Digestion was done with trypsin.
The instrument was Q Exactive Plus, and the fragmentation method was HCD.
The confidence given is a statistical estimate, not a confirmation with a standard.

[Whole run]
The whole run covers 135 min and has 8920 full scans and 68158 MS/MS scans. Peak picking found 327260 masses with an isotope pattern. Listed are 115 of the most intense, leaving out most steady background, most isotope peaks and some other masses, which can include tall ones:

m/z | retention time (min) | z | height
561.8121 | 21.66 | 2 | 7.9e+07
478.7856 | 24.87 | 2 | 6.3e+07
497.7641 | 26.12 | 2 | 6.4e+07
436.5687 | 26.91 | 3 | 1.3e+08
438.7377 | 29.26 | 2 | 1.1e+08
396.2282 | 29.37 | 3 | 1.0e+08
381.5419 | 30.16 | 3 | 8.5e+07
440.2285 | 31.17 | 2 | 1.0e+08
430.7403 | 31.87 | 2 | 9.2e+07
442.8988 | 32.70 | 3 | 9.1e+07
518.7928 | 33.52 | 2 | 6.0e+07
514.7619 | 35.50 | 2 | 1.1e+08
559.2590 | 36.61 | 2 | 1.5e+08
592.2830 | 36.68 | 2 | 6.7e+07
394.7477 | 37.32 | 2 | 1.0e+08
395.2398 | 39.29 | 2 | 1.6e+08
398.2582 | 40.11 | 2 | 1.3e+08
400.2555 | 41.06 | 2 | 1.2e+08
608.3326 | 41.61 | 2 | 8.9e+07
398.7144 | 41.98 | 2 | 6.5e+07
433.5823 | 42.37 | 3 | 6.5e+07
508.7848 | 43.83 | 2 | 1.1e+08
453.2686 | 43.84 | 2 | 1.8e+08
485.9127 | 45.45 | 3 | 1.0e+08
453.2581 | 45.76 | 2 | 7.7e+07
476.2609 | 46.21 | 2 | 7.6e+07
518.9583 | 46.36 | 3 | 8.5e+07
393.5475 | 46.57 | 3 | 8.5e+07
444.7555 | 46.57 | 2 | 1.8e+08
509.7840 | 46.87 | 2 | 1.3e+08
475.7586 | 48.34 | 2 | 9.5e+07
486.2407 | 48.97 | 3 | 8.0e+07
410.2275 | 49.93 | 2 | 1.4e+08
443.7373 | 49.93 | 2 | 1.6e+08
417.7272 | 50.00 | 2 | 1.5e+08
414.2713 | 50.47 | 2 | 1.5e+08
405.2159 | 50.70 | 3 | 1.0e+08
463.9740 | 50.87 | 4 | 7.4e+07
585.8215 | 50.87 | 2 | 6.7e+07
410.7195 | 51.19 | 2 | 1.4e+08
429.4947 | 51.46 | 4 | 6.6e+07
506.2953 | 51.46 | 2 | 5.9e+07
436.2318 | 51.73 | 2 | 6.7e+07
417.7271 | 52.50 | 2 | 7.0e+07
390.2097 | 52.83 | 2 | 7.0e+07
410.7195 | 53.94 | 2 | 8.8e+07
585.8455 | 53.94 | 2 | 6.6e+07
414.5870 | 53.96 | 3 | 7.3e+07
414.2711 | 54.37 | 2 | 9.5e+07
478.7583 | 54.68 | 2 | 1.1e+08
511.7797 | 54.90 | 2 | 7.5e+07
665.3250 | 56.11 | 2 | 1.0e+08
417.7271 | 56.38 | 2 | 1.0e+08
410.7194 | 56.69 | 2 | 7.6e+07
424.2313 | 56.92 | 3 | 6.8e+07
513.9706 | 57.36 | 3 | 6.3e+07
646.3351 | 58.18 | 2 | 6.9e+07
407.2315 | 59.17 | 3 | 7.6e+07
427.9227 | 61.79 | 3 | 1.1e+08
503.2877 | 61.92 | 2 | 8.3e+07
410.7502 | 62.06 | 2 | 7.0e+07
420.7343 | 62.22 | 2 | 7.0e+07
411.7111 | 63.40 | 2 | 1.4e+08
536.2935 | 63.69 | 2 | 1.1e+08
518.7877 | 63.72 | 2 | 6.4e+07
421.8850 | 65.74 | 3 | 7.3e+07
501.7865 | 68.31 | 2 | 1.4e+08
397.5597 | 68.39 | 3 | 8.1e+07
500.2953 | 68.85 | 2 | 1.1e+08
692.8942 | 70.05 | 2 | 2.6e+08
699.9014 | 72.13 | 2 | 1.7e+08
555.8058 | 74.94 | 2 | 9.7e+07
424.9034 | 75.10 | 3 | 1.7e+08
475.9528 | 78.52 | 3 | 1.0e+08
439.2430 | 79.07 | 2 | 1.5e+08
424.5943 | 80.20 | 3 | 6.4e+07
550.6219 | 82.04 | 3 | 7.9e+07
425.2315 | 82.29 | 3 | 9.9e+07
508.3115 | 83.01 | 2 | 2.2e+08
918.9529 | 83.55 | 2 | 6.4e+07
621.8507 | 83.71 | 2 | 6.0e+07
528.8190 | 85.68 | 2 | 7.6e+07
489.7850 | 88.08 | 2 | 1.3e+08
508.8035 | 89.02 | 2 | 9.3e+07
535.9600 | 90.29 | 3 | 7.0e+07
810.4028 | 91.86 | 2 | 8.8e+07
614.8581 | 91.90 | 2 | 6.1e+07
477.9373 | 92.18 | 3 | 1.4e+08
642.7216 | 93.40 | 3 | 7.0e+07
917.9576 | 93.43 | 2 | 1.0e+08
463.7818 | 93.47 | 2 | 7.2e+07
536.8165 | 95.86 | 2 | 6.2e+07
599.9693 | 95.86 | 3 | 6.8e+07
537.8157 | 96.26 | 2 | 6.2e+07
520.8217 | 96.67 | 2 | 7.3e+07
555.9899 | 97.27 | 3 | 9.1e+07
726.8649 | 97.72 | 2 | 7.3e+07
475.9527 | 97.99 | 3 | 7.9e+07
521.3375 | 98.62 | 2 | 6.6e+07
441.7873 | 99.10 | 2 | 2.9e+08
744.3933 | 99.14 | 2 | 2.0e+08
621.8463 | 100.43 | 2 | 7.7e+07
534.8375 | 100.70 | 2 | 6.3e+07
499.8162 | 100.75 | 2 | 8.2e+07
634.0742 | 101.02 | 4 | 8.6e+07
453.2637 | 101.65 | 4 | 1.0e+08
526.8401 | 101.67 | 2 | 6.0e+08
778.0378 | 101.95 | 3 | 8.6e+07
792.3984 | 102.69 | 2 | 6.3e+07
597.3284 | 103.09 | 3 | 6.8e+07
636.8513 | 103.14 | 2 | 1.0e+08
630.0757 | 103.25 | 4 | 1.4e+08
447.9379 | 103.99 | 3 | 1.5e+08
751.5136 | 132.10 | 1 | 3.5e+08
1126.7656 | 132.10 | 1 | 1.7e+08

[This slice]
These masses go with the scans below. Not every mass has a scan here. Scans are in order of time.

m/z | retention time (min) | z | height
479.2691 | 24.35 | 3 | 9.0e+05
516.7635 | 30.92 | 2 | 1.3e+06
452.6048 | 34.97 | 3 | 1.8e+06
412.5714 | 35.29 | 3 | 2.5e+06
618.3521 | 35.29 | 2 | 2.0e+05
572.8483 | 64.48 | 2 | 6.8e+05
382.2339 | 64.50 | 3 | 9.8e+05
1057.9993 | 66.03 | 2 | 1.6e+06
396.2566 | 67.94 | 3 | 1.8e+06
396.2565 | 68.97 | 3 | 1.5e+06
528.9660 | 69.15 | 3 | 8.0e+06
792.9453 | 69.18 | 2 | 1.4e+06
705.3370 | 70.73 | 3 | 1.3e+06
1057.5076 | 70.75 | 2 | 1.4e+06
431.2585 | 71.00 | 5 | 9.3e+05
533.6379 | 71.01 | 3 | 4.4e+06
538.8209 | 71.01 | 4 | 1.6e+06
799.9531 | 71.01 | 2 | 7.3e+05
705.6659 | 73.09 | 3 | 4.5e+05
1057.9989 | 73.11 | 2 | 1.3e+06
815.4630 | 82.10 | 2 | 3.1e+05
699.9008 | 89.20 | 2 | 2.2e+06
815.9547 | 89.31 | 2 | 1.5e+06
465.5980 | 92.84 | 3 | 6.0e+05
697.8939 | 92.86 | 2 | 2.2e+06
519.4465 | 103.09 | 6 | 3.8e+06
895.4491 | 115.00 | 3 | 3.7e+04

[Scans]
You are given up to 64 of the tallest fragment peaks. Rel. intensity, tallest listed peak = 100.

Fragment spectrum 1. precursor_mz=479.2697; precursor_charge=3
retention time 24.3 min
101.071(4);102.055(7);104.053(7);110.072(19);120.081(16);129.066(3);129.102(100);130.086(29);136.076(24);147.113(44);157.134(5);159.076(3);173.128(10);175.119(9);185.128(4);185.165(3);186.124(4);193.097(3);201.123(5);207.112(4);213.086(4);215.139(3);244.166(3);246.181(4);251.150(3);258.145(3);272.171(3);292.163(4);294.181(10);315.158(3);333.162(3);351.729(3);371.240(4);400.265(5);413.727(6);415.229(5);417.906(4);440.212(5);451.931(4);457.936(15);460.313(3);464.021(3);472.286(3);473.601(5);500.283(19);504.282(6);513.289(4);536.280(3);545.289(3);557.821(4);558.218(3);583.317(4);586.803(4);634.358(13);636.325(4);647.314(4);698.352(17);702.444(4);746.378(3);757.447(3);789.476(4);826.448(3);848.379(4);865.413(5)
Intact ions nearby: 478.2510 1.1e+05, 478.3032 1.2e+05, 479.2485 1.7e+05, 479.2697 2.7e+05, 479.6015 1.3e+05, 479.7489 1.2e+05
Ion assignments:
147.11 → y1
246.18 → y2
460.31 → y4
702.44 → y7
351.73 → y7^2+
789.48 → y8
371.24 → b3
186.12 → b3^2+
500.28 → b4
647.31 → b5
545.29 → b10^2+
129.10 → y1-18
130.09 → y1-17
583.32 → b5-64
315.16 → b5-18^2+
536.28 → b10-18^2+
586.80 → b11-18^2+
472.29 → a4
457.94 → precursor-64^3+
102.06 → imm. E
104.05 → imm. M
Interpretation: RITEM(+15.99)SGGKLTVK (prob. 0.99)

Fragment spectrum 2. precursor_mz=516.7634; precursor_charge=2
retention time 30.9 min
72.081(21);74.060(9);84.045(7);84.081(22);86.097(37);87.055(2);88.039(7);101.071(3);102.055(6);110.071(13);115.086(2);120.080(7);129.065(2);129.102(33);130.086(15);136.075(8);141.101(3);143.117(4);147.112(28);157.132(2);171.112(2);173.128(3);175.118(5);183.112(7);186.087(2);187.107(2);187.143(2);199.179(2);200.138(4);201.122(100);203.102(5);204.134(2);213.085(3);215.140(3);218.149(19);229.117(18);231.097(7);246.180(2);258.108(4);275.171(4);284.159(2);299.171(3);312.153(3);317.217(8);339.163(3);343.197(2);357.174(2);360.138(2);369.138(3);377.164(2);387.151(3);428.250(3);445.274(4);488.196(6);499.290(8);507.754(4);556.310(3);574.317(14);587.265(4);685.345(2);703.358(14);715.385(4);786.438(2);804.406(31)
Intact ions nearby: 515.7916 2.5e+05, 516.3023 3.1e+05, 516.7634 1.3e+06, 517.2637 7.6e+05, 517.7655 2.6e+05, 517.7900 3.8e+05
Ion assignments:
147.11 → y1
218.15 → y2
317.22 → y3
445.27 → y4
574.32 → y5
703.36 → y6
804.41 → y7
229.12 → b2
129.10 → y1-18
130.09 → y1-17
200.14 → y2-18
428.25 → y4-17
556.31 → y5-18
685.35 → y6-18
312.15 → b3-18
88.04 → a1
201.12 → a2
507.75 → precursor-18^2+
143.12 → int(VA-28)
171.11 → int(VA)
187.14 → int(LT-28)
203.10 → int(TE-28)
213.09 → int(TE-18)
215.14 → int(LT)
231.10 → int(TE)
258.11 → int(EQ)
299.17 → int(QVA)
339.16 → int(EQV-18)
357.17 → int(EQV)
360.14 → int(TEE)
369.14 → int(EEQ-18)
387.15 → int(EEQ)
488.20 → int(TEEQ)
72.08 → imm. V
74.06 → imm. T
84.05 → imm. E-18
84.08 → imm. K-17
86.10 → imm. L/I
101.07 → imm. Q
102.06 → imm. E
Interpretation: DLTEEQVAK (prob. 0.99)

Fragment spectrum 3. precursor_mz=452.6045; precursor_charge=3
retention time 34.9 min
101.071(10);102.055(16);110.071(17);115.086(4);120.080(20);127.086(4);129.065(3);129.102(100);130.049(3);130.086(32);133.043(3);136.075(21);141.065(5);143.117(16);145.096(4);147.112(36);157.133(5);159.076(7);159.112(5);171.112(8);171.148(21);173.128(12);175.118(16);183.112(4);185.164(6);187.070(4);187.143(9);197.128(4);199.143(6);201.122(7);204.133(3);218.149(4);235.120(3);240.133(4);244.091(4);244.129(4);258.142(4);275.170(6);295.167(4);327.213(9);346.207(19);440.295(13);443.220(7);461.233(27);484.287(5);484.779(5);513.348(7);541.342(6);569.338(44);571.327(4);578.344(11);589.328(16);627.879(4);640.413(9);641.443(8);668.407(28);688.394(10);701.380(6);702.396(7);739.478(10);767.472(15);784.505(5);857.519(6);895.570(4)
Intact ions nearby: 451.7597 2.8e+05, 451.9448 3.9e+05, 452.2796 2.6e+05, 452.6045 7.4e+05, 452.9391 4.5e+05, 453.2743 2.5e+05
Ion assignments:
147.11 → y1
218.15 → y2
275.17 → y3
346.21 → y4
461.23 → y5
589.33 → y6
295.17 → y6^2+
688.39 → y7
327.21 → b3
440.30 → b4
569.34 → b5
668.41 → b6
767.47 → b7
895.57 → b8
129.10 → y1-18
130.09 → y1-17
201.12 → y2-17
258.14 → y3-17
443.22 → y5-18
541.34 → a5
640.41 → a6
739.48 → a7
244.09 → int(DAG)
102.06 → imm. E
Interpretation: RAVIEVVKDAGAK (prob. 0.99)

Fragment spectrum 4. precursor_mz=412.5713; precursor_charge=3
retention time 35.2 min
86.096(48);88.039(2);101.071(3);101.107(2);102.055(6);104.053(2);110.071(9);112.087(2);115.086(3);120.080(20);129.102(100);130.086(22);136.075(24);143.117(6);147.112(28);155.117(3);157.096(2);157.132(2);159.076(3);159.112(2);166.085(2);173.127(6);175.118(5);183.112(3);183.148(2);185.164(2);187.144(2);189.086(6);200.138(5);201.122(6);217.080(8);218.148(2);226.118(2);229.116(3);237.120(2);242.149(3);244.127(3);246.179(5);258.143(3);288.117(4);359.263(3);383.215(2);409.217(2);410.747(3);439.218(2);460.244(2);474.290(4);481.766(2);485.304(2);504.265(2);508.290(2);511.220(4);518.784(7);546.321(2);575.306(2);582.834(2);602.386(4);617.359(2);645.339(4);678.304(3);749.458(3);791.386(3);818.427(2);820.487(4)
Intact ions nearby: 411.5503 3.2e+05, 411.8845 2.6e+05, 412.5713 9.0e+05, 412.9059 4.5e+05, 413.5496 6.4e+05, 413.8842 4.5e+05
Ion assignments:
147.11 → y1
246.18 → y2
359.26 → y3
474.29 → y4
602.39 → y5
749.46 → y6
820.49 → y7
410.75 → y7^2+
518.78 → y9^2+
582.83 → y10^2+
200.14 → b2
244.13 → b5^2+
439.22 → b8^2+
129.10 → y1-18
130.09 → y1-17
183.11 → b2-17
288.12 → int(SEA)
86.10 → imm. L/I
88.04 → imm. D
101.11 → imm. K
102.06 → imm. E
120.08 → imm. F
Interpretation: AKSEAFKDIVK (prob. 0.99)

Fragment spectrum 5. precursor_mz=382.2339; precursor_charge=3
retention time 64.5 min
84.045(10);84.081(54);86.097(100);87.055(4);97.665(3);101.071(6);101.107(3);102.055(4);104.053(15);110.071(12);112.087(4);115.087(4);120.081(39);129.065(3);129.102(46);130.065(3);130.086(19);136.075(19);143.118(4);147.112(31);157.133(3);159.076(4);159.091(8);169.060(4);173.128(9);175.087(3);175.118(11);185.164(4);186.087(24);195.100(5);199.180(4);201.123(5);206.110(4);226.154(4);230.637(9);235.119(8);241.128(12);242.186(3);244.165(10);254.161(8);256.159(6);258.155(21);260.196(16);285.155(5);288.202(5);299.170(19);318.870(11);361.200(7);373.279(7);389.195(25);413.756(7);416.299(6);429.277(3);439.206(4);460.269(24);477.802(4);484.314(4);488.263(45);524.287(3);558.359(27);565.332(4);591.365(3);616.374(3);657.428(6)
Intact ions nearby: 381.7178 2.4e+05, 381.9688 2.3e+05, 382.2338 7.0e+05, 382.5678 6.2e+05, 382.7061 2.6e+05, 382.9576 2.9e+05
Ion assignments:
147.11 → y1
260.20 → y2
373.28 → y3
558.36 → y5
657.43 → y6
258.16 → b2
389.20 → b3
195.10 → b3^2+
488.26 → b4
129.10 → y1-18
130.09 → y1-17
242.19 → y2-18
484.31 → y4-17
241.13 → b2-17
361.20 → a3
460.27 → a4
186.09 → int(GQ)
285.16 → int(VGQ)
299.17 → int(GQL)
84.05 → imm. Q-17
84.08 → imm. K-17
86.10 → imm. L/I
101.07 → imm. Q
101.11 → imm. K
104.05 → imm. M
112.09 → imm. R-17
Interpretation: TRMVVGQLLK (prob. 0.99)

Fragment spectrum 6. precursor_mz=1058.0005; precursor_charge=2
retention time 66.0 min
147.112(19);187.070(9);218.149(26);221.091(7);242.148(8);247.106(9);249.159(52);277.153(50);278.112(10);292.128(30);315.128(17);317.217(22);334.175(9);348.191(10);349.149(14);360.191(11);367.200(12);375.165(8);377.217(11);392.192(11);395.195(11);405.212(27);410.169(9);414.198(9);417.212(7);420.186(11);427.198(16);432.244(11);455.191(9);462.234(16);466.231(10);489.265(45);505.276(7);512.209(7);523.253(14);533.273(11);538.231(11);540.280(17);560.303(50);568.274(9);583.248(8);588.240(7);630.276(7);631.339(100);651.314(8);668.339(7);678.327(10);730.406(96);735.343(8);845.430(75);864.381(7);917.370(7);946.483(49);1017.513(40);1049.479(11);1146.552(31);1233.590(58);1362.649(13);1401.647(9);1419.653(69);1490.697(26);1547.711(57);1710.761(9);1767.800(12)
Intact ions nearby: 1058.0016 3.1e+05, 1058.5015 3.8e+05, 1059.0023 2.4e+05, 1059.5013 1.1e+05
Ion assignments:
147.11 → y1
218.15 → y2
317.22 → y3
432.24 → y4
489.27 → y5
560.30 → y6
631.34 → y7
730.41 → y8
845.43 → y9
946.48 → y10
1017.51 → y11
1146.55 → y12
1233.59 → y13
1419.65 → y15
1490.70 → y16
1547.71 → y17
1710.76 → y18
1767.80 → y19
277.15 → b2
348.19 → b3
405.21 → b4
568.27 → b5
1401.65 → y15-18
678.33 → b7-18
735.34 → b8-18
864.38 → b9-18
249.16 → a2
377.22 → a4
540.28 → a5
1049.48 → precursor-17^2+
187.07 → int(GE)
221.09 → int(GY)
242.15 → int(VAA)
278.11 → int(GYG)
292.13 → int(YAG)
315.13 → int(GAGE)
349.15 → int(AGYG)
455.19 → int(YAGY)
Interpretation: LYAGYGAGESEATN(+0.98)VAAGDVAK (prob. 0.99)

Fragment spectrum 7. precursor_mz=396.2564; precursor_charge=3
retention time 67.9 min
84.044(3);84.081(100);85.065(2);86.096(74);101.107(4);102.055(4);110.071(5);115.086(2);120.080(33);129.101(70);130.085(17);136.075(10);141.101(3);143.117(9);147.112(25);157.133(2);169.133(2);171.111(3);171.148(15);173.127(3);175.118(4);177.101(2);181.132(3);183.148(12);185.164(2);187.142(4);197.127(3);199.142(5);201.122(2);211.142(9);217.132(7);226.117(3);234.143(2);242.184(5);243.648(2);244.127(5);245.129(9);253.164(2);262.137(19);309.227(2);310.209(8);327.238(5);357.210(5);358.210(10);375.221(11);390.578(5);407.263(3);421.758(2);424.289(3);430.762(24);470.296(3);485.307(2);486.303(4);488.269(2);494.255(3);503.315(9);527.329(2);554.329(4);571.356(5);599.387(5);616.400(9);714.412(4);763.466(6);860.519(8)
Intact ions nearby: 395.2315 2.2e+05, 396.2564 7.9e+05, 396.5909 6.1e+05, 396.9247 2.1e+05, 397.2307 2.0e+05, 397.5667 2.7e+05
Ion assignments:
147.11 → y1
262.14 → y2
375.22 → y3
503.32 → y4
616.40 → y5
763.47 → y6
860.52 → y7
430.76 → y7^2+
327.24 → b3
424.29 → b4
571.36 → b5
129.10 → y1-18
130.09 → y1-17
244.13 → y2-18
357.21 → y3-18
485.31 → y4-18
243.65 → y4-17^2+
421.76 → y7-18^2+
211.14 → b2-17
309.23 → b3-18
310.21 → b3-17
407.26 → b4-17
554.33 → b5-17
101.11 → a1
390.58 → precursor-17^3+
169.13 → int(VP-28)
171.15 → int(VV-28)
197.13 → int(VP)
199.14 → int(VV)
242.18 → int(LK)
358.21 → int(PFL)
470.30 → int(LKID)
486.30 → int(PFLK)
599.39 → int(PFLKI)
714.41 → int(PFLKID)
84.08 → imm. K-17
86.10 → imm. L/I
120.08 → imm. F
Interpretation: KVVPFLKIDK (prob. 0.99)

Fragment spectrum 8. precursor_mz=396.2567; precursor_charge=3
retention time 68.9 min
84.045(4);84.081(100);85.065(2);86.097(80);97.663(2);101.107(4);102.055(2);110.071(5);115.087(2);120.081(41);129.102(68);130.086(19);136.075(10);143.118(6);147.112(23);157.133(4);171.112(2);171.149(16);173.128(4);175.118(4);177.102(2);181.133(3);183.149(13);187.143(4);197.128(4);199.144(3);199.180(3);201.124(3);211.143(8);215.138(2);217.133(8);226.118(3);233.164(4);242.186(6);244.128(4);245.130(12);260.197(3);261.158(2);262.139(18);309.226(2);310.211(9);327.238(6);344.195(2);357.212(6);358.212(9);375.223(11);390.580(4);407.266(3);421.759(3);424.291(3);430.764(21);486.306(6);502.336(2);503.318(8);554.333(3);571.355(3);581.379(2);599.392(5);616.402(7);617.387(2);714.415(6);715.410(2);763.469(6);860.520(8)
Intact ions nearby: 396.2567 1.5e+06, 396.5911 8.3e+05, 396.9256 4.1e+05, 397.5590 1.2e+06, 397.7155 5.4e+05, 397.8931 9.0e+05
The same precursor as scan 7. Recurring here: that scan's y1, y2, y3, y4, y5, y6, y7 and y7^2+.
Ion assignments:
147.11 → y1
262.14 → y2
375.22 → y3
503.32 → y4
616.40 → y5
763.47 → y6
860.52 → y7
430.76 → y7^2+
327.24 → b3
424.29 → b4
571.36 → b5
129.10 → y1-18
130.09 → y1-17
244.13 → y2-18
357.21 → y3-18
421.76 → y7-18^2+
211.14 → b2-17
309.23 → b3-18
310.21 → b3-17
407.27 → b4-17
554.33 → b5-17
101.11 → a1
390.58 → precursor-17^3+
171.15 → int(VV-28)
197.13 → int(VP)
199.14 → int(VV)
217.13 → int(PF-28)
233.16 → int(FL-28)
242.19 → int(LK)
245.13 → int(PF)
261.16 → int(FL)
344.20 → int(VPF)
358.21 → int(PFL)
486.31 → int(PFLK)
502.34 → int(FLKI)
599.39 → int(PFLKI)
714.42 → int(PFLKID)
84.08 → imm. K-17
86.10 → imm. L/I
120.08 → imm. F
Interpretation: KVVPFLKIDK (prob. 0.99)

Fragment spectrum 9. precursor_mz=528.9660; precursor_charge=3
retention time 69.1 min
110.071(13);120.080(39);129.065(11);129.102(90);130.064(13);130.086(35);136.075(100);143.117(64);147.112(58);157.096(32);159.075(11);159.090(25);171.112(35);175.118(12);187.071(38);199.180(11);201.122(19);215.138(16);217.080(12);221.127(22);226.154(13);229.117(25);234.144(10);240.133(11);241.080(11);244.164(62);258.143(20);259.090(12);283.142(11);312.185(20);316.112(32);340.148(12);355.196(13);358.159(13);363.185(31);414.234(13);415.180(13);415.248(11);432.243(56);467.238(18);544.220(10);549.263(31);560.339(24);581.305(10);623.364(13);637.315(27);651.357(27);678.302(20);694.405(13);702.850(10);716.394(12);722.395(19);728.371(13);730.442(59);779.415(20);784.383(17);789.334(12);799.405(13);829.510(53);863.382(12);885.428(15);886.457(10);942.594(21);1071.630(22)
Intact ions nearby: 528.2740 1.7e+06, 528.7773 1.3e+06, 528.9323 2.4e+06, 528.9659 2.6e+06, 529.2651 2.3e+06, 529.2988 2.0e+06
Ion assignments:
147.11 → y1
234.14 → y2
432.24 → y4
560.34 → y5
730.44 → y7
829.51 → y8
942.59 → y9
1071.63 → y10
157.10 → b2
415.18 → b4
130.09 → y1-17
414.23 → y4-18
129.10 → a2
258.14 → a3
316.11 → int(GEE)
340.15 → int(EEV-18)
358.16 → int(EEV)
Interpretation: VGEEVEIVGIKPTSK (prob. 0.99)

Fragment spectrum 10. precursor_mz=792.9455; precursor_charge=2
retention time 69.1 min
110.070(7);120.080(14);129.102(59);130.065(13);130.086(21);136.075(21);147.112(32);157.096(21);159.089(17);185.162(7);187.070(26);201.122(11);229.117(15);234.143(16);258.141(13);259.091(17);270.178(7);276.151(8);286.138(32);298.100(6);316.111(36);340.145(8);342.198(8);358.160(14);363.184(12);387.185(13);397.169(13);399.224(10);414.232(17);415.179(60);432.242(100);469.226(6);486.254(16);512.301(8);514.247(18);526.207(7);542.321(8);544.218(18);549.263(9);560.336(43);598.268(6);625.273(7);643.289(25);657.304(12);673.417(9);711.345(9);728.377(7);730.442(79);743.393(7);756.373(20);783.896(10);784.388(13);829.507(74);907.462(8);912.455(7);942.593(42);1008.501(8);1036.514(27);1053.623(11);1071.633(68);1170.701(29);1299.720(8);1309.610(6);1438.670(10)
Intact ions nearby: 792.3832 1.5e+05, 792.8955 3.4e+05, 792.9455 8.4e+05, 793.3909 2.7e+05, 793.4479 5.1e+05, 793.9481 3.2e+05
Same neutral mass as scan 9, at another charge and at about the same time. The peaks in common include scan 9's y1, y2, y4, y5, y7, y8, y9 and y10.
Ion assignments:
147.11 → y1
234.14 → y2
432.24 → y4
560.34 → y5
673.42 → y6
730.44 → y7
829.51 → y8
942.59 → y9
1071.63 → y10
1170.70 → y11
157.10 → b2
286.14 → b3
415.18 → b4
514.25 → b5
643.29 → b6
756.37 → b7
912.46 → b9
130.09 → y1-17
414.23 → y4-18
542.32 → y5-18
1053.62 → y10-18
397.17 → b4-18
625.27 → b6-18
129.10 → a2
258.14 → a3
387.19 → a4
486.25 → a5
728.38 → a7
187.07 → int(GE)
201.12 → int(EV-28)
229.12 → int(EV)
259.09 → int(EE)
270.18 → int(IVG)
298.10 → int(GEE-18)
316.11 → int(GEE)
340.15 → int(EEV-18)
342.20 → int(VEI)
358.16 → int(EEV)
399.22 → int(EIVG)
Interpretation: VGEEVEIVGIKPTSK (prob. 0.99)

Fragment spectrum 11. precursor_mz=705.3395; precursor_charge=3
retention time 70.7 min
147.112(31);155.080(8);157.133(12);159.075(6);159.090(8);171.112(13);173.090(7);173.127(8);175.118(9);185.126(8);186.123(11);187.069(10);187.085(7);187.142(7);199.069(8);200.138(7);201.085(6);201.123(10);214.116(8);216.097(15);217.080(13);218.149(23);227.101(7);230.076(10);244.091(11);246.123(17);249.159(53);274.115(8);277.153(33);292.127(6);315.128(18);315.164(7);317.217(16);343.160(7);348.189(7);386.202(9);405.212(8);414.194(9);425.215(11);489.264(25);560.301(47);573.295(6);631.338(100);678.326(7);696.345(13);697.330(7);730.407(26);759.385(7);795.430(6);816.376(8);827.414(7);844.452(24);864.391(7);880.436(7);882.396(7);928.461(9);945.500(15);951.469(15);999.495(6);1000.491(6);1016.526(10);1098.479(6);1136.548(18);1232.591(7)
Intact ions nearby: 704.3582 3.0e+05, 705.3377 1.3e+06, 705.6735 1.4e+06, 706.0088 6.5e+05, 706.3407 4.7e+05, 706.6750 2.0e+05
Relative to scan 6, the neutral mass is about 0.99 Da lighter. Recurring here: that scan's b4, y1, y2, y3, y5, y6, y7 and y8. Moved by the same mass: that scan's y9 to 844.45, y10 to 945.50, y11 to 1016.53.
Ion assignments:
147.11 → y1
218.15 → y2
317.22 → y3
489.26 → y5
560.30 → y6
631.34 → y7
730.41 → y8
844.45 → y9
945.50 → y10
1016.53 → y11
573.30 → y12^2+
277.15 → b2
348.19 → b3
405.21 → b4
882.40 → b9
1098.48 → b11
200.14 → y2-18
201.12 → y2-17
827.41 → y9-17
928.46 → y10-17
678.33 → b7-18
864.39 → b9-18
249.16 → a2
155.08 → int(AT-18)
159.08 → int(GE-28)
171.11 → int(VA)
173.09 → int(AT)
186.12 → int(NV-28)
187.07 → int(GE)
199.07 → int(ES-18)
201.09 → int(EA)
214.12 → int(NV)
216.10 → int(TN)
217.08 → int(ES)
244.09 → int(AGD)
292.13 → int(YAG)
315.13 → int(GAGE)
315.16 → int(TNV)
343.16 → int(AGDV)
386.20 → int(ATNV)
Interpretation: LYAGYGAGESEATNVAAGDVAK (prob. 0.99)

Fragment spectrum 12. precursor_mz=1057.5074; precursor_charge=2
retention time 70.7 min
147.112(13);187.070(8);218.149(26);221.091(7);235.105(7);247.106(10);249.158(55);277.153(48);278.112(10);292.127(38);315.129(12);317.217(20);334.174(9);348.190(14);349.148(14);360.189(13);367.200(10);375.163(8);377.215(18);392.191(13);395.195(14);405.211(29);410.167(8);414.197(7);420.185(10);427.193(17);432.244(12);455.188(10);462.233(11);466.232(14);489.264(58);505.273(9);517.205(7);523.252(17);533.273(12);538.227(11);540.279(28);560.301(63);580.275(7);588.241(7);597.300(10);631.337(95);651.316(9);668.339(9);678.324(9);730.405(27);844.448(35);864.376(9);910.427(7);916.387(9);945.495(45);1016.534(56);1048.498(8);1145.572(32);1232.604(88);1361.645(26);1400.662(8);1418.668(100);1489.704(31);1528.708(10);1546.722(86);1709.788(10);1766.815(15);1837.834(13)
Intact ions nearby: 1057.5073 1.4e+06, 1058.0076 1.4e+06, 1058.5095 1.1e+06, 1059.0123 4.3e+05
The same neutral mass as scan 11, in a different charge state and at about the same time. Recurring here: that scan's y3, y5, y6, y7, y8, y9, y10 and y11.
Ion assignments:
147.11 → y1
218.15 → y2
317.22 → y3
432.24 → y4
489.26 → y5
560.30 → y6
631.34 → y7
730.41 → y8
844.45 → y9
945.50 → y10
1016.53 → y11
1145.57 → y12
1232.60 → y13
1361.65 → y14
1418.67 → y15
1489.70 → y16
1546.72 → y17
1709.79 → y18
1766.82 → y19
1837.83 → y20
277.15 → b2
348.19 → b3
405.21 → b4
1400.66 → y15-18
1528.71 → y17-18
910.43 → y20-18^2+
678.32 → b7-18
864.38 → b9-18
249.16 → a2
377.22 → a4
1048.50 → precursor-18^2+
187.07 → int(GE)
221.09 → int(GY)
235.11 → int(YA)
278.11 → int(GYG)
292.13 → int(YAG)
315.13 → int(GAGE)
349.15 → int(AGYG)
455.19 → int(YAGY)
Interpretation: LYAGYGAGESEATNVAAGDVAK (prob. 0.99)

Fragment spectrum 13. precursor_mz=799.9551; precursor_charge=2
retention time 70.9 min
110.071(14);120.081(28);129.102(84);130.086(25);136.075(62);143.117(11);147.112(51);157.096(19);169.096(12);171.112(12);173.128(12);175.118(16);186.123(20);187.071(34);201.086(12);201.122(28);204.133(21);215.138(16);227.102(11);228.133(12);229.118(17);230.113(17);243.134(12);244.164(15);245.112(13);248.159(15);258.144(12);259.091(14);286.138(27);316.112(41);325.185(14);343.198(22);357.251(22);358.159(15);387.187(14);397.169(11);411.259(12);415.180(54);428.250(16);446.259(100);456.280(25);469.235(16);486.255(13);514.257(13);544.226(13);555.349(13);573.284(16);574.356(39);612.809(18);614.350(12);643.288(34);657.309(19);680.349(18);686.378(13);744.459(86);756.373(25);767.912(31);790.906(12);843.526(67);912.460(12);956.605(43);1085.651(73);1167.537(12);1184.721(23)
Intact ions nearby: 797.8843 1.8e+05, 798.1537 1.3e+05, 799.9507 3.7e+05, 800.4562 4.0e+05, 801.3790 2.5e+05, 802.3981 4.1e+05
Ion assignments: no ion series assigned
Interpretation: not identified

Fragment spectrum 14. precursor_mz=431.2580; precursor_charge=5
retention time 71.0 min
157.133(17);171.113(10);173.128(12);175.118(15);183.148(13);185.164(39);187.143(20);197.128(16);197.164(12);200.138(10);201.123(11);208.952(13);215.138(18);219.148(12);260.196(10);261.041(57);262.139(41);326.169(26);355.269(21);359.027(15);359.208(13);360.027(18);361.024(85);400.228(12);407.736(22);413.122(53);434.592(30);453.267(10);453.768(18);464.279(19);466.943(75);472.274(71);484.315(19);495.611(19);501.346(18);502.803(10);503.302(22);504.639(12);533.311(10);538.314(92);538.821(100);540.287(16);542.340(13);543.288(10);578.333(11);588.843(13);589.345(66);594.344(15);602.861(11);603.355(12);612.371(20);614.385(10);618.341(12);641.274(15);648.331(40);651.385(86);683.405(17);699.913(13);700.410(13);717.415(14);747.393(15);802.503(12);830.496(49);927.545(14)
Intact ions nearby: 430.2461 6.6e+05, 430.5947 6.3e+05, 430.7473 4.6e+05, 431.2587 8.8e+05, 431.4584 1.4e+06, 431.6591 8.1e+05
Ion assignments:
262.14 → y2
472.27 → y4
602.86 → y11^2+
651.39 → y12^2+
434.59 → y12^3+
699.91 → y13^2+
466.94 → y13^3+
355.27 → b3
484.32 → b4
612.37 → b5
683.41 → b6
594.34 → y11-17^2+
538.82 → precursor^4+
326.17 → int(PLD)
618.34 → int(PGVRAH)
700.41 → y13^2+ isotope
Interpretation: KLIEQAAPPGVRAHVIPLDK (prob. 0.90)

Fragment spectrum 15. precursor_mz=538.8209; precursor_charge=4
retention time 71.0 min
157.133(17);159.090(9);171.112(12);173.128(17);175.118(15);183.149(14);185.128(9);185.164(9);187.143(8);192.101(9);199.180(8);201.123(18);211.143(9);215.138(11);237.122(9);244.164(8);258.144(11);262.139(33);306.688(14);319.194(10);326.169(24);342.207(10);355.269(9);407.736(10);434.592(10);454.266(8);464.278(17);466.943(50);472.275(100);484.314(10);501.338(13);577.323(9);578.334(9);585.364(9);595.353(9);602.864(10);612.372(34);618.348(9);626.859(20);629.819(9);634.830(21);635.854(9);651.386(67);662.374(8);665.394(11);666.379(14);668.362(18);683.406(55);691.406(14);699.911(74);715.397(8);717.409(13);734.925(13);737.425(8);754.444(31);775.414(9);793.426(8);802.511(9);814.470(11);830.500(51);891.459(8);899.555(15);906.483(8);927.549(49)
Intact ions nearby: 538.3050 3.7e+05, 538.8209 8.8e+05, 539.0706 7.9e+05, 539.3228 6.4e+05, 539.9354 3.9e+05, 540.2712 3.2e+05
Same neutral mass as scan 14, in a different charge state and at about the same time. The peaks in common include that scan's b6, y2, y4, y11^2+, y12^2+, y12^3+, y13^2+ and y13^3+.
Ion assignments:
262.14 → y2
472.28 → y4
585.36 → y5
602.86 → y11^2+
651.39 → y12^2+
434.59 → y12^3+
699.91 → y13^2+
466.94 → y13^3+
355.27 → b3
484.31 → b4
612.37 → b5
306.69 → b5^2+
683.41 → b6
342.21 → b6^2+
754.44 → b7
734.93 → b14^2+
454.27 → y4-18
691.41 → y13-17^2+
665.39 → b6-18
666.38 → b6-17
737.43 → b7-17
183.15 → int(IP-28)
211.14 → int(IP)
326.17 → int(PLD)
618.35 → int(PGVRAH)
Interpretation: KLIEQAAPPGVRAHVIPLDK (prob. 0.99)

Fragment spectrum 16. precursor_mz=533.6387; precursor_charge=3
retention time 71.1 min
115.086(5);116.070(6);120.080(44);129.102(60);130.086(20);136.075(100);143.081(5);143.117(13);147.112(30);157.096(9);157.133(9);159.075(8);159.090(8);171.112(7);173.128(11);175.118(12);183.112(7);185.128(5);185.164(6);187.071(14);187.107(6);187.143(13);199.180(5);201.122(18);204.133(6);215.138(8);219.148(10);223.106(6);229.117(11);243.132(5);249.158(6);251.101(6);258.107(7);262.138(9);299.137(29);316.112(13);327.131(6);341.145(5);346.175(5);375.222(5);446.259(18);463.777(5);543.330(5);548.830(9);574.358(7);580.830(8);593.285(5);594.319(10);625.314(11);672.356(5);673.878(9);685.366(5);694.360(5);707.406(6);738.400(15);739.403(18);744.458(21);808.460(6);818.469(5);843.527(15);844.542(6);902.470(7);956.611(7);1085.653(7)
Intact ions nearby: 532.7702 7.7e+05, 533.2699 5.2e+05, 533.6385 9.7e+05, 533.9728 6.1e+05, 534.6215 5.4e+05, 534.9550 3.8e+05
Ion assignments: no ion series assigned
Interpretation: no reliable match

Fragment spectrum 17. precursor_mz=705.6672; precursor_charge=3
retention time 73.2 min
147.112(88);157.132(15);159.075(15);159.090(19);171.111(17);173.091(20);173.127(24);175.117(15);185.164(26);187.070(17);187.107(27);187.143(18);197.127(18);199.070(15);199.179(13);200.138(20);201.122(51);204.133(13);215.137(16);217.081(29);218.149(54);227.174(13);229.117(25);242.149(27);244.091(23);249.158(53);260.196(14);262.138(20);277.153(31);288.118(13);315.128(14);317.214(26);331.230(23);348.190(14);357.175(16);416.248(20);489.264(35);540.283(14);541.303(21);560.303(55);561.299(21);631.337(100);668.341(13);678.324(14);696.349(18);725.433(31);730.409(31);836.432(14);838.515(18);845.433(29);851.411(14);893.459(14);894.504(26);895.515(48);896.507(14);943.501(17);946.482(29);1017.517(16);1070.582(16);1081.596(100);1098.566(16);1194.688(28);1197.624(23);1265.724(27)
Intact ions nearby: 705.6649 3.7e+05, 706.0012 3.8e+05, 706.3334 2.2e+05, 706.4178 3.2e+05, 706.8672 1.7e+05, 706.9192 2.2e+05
The same neutral mass as scan 6, at another charge, but 7 min later. Shared peaks include that scan's y3, y5, y6, y7, y8, y9, y10 and y11.
Ion assignments:
147.11 → y1
218.15 → y2
317.21 → y3
489.26 → y5
560.30 → y6
631.34 → y7
730.41 → y8
845.43 → y9
946.48 → y10
1017.52 → y11
277.15 → b2
348.19 → b3
200.14 → y2-18
201.12 → y2-17
678.32 → b7-18
249.16 → a2
242.15 → int(VAA)
244.09 → int(AGD)
288.12 → int(SEA)
315.13 → int(GAGE)
357.18 → int(N(+0.98)VAA)
Interpretation: LYAGYGAGESEATN(+0.98)VAAGDVAK (prob. 0.99)

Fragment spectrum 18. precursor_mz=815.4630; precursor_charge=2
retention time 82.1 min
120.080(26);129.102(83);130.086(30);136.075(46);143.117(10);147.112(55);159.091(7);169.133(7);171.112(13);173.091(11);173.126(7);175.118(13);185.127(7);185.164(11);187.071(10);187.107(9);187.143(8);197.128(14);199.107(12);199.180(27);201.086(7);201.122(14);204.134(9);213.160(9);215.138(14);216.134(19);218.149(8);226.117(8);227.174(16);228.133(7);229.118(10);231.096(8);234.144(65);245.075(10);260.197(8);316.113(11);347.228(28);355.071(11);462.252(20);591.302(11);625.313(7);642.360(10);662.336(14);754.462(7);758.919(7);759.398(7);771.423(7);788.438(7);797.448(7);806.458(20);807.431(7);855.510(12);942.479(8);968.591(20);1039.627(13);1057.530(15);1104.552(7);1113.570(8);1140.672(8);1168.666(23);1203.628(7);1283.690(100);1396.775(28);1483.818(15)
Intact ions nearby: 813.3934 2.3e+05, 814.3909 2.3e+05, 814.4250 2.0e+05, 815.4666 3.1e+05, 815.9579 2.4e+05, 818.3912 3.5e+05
Ion assignments:
147.11 → y1
234.14 → y2
347.23 → y3
462.25 → y4
591.30 → y5
662.34 → y6
758.92 → y14^2+
227.17 → b2
754.46 → b7
855.51 → b8
968.59 → b9
1039.63 → b10
1168.67 → b11
1283.69 → b12
642.36 → b12^2+
1396.78 → b13
1483.82 → b14
129.10 → y1-18
130.09 → y1-17
216.13 → y2-18
199.18 → a2
1140.67 → a11
806.46 → precursor-18^2+
173.09 → int(AE-28)
173.13 → int(LS-28)
185.13 → int(LA)
187.14 → int(TL-28)
197.13 → int(TL-18)
201.09 → int(AE)
201.12 → int(LS)
215.14 → int(TL)
229.12 → int(DL)
245.08 → int(ED)
316.11 → int(AED)
Interpretation: ILSARVNTLAEDLSK (prob. 0.99)

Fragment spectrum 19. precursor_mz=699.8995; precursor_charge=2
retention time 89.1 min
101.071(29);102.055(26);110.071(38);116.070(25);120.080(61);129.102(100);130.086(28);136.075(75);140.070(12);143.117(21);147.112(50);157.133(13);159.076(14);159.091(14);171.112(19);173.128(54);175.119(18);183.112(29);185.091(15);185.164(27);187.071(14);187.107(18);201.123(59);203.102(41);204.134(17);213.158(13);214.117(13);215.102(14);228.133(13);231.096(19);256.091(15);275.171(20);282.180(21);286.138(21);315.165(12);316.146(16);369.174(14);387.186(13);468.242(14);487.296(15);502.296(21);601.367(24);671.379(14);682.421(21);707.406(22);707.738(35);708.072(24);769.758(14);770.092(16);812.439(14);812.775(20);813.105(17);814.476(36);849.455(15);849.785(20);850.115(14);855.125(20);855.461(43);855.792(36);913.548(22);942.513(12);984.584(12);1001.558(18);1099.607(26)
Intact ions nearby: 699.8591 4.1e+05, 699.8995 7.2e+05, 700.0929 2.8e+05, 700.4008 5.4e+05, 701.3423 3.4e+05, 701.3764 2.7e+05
Ion assignments:
147.11 → y1
204.13 → y2
275.17 → y3
502.30 → y5
601.37 → y6
814.48 → y8
913.55 → y9
984.58 → y10
1099.61 → y11
201.12 → b2
129.10 → y1-18
130.09 → y1-17
187.11 → y2-17
183.11 → b2-18
282.18 → b3-18
468.24 → b5-18
173.13 → a2
286.14 → int(VDA)
387.19 → int(TVDA)
Interpretation: VTVDAVNVVNIAGK (prob. 0.99)

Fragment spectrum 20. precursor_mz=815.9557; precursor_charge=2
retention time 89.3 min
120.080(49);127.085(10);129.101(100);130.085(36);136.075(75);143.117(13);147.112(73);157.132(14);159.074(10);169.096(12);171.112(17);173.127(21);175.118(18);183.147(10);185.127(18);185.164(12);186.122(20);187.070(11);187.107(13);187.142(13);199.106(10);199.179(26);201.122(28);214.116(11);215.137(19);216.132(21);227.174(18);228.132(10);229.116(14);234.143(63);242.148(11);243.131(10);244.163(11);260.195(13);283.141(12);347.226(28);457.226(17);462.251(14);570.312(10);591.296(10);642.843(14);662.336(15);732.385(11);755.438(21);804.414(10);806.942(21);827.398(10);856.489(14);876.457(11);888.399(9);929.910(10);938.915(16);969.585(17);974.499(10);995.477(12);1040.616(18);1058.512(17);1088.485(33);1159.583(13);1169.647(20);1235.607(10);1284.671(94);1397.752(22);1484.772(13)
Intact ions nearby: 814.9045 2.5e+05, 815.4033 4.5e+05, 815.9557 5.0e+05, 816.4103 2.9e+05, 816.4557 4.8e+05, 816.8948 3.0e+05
Compared with scan 18, the neutral mass is about 0.99 Da heavier. Shared peaks include that scan's b2, y1, y2, y3, y4, y5 and y6. Shifted by that mass: scan 18's b7 to 755.44, b8 to 856.49, b10 to 1040.62, b11 to 1169.65, b12 to 1284.67.
Ion assignments:
147.11 → y1
234.14 → y2
347.23 → y3
462.25 → y4
591.30 → y5
662.34 → y6
876.46 → y8
227.17 → b2
755.44 → b7
856.49 → b8
1040.62 → b10
1169.65 → b11
1284.67 → b12
642.84 → b12^2+
1397.75 → b13
1484.77 → b14
129.10 → y1-18
130.09 → y1-17
216.13 → y2-18
199.18 → a2
806.94 → precursor-18^2+
157.13 → int(LA-28)
159.07 → int(SA)
173.13 → int(LS-28)
185.13 → int(LA)
187.14 → int(TL-28)
201.12 → int(LS)
215.14 → int(TL)
229.12 → int(DL)
Interpretation: ILSARVN(+0.98)TLAEDLSK (prob. 0.95)

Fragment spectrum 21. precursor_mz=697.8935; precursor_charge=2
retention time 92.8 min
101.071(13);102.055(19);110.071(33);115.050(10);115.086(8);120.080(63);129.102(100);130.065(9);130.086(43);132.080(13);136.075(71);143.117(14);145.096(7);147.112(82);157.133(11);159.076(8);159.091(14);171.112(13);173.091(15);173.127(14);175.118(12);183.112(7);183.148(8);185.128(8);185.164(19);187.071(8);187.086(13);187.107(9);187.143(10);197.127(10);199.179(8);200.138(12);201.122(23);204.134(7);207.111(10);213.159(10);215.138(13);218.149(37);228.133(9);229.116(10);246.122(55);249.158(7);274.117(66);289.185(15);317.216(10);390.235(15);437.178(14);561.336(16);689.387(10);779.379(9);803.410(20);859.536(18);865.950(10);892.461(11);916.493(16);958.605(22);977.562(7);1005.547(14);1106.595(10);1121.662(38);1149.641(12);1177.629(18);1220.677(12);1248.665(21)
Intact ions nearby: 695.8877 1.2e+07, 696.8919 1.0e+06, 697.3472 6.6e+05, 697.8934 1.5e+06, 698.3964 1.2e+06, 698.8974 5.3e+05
Ion assignments:
147.11 → y1
218.15 → y2
289.19 → y3
390.24 → y4
859.54 → y8
958.61 → y9
1121.66 → y10
561.34 → y10^2+
274.12 → b2
437.18 → b3
779.38 → b6
892.46 → b7
1005.55 → b8
1106.60 → b9
1177.63 → b10
1248.67 → b11
129.10 → y1-18
130.09 → y1-17
200.14 → y2-18
201.12 → y2-17
246.12 → a2
1149.64 → a10
1220.68 → a11
145.10 → int(TA-28)
173.09 → int(TA)
187.11 → int(VS)
187.14 → int(LT-28)
197.13 → int(LT-18)
215.14 → int(LT)
136.08 → imm. Y
159.09 → imm. W
Interpretation: SWYVSRLLTAAK (prob. 0.99)

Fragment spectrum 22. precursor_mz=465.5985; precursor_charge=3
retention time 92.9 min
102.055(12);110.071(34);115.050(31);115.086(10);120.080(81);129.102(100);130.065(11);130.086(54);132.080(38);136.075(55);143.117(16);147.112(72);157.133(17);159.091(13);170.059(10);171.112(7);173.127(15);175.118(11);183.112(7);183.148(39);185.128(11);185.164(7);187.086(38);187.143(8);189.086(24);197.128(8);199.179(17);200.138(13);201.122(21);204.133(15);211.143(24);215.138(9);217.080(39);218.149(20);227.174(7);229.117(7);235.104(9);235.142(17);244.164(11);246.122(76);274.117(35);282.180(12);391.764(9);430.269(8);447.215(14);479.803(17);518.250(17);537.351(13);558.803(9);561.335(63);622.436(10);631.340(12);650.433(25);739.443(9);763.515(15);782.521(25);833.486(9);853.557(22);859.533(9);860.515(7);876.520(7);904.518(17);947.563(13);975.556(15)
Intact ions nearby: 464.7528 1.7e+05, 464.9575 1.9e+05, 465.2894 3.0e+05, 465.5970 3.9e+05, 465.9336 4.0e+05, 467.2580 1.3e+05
The same neutral mass as scan 21, at another charge and at about the same time. Shared peaks include that scan's b2, y1, y2, y8 and y10^2+.
Ion assignments:
147.11 → y1
218.15 → y2
859.53 → y8
430.27 → y8^2+
479.80 → y9^2+
561.34 → y10^2+
274.12 → b2
129.10 → y1-18
130.09 → y1-17
200.14 → y2-18
201.12 → y2-17
246.12 → a2
136.08 → imm. Y
159.09 → imm. W
Interpretation: SWYVSRLLTAAK (prob. 0.90)

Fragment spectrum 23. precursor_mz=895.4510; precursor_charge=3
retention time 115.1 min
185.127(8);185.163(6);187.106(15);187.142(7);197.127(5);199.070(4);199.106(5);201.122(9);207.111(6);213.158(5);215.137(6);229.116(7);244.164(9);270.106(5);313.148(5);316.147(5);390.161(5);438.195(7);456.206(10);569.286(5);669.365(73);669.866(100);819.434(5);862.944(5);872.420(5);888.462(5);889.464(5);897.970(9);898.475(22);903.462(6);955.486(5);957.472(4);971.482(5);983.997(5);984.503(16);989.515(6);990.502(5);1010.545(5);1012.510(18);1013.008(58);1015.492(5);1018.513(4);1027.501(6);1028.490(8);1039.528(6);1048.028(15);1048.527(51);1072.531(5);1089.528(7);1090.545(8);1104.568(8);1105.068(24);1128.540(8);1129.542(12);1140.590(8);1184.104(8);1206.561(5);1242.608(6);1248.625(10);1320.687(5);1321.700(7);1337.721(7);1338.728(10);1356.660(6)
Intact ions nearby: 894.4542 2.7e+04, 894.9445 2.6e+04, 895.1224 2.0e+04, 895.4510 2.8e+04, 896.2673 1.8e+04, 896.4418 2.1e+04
Ion assignments:
1337.72 → y12
669.37 → y12^2+
897.97 → y17^2+
955.49 → y18^2+
984.00 → y19^2+
1012.51 → y20^2+
1048.03 → y21^2+
1104.57 → y22^2+
187.11 → b2
316.15 → b3
1320.69 → y12-17
889.46 → y17-17^2+
456.21 → b5-18
569.29 → b6-18
669.87 → y12^2+ isotope
898.48 → y17^2+ isotope
984.50 → y19^2+ isotope
1013.01 → y20^2+ isotope
1048.53 → y21^2+ isotope
1105.07 → y22^2+ isotope
1321.70 → y12-17 isotope
1338.73 → y12 isotope
Interpretation: SVESALAGGDASALDPSTRALLGYFRG via the M+3 peak (prob. 0.90)

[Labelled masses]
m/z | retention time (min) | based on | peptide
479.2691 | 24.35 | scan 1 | RITEM(+15.99)SGGKLTVK
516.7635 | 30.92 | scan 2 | DLTEEQVAK
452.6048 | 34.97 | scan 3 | RAVIEVVKDAGAK
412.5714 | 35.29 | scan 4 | AKSEAFKDIVK
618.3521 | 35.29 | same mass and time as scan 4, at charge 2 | AKSEAFKDIVK
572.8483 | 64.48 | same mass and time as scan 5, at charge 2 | TRMVVGQLLK
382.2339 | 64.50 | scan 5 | TRMVVGQLLK
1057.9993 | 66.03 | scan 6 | LYAGYGAGESEATN(+0.98)VAAGDVAK
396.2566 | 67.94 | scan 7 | KVVPFLKIDK
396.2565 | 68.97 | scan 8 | KVVPFLKIDK
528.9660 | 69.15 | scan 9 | VGEEVEIVGIKPTSK
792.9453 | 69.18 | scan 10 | VGEEVEIVGIKPTSK
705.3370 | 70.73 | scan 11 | LYAGYGAGESEATNVAAGDVAK
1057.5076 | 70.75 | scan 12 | LYAGYGAGESEATNVAAGDVAK
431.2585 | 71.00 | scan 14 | KLIEQAAPPGVRAHVIPLDK
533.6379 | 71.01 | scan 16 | unknown
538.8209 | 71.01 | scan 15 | KLIEQAAPPGVRAHVIPLDK
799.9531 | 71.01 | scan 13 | unknown
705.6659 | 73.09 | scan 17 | LYAGYGAGESEATN(+0.98)VAAGDVAK
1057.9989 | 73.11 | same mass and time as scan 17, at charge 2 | LYAGYGAGESEATN(+0.98)VAAGDVAK
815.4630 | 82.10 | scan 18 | ILSARVNTLAEDLSK
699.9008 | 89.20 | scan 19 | VTVDAVNVVNIAGK
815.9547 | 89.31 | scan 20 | ILSARVN(+0.98)TLAEDLSK
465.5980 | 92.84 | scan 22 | SWYVSRLLTAAK
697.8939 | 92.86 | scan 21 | SWYVSRLLTAAK
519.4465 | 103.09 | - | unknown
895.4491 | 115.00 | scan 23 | SVESALAGGDASALDPSTRALLGYFRG via the M+3 peak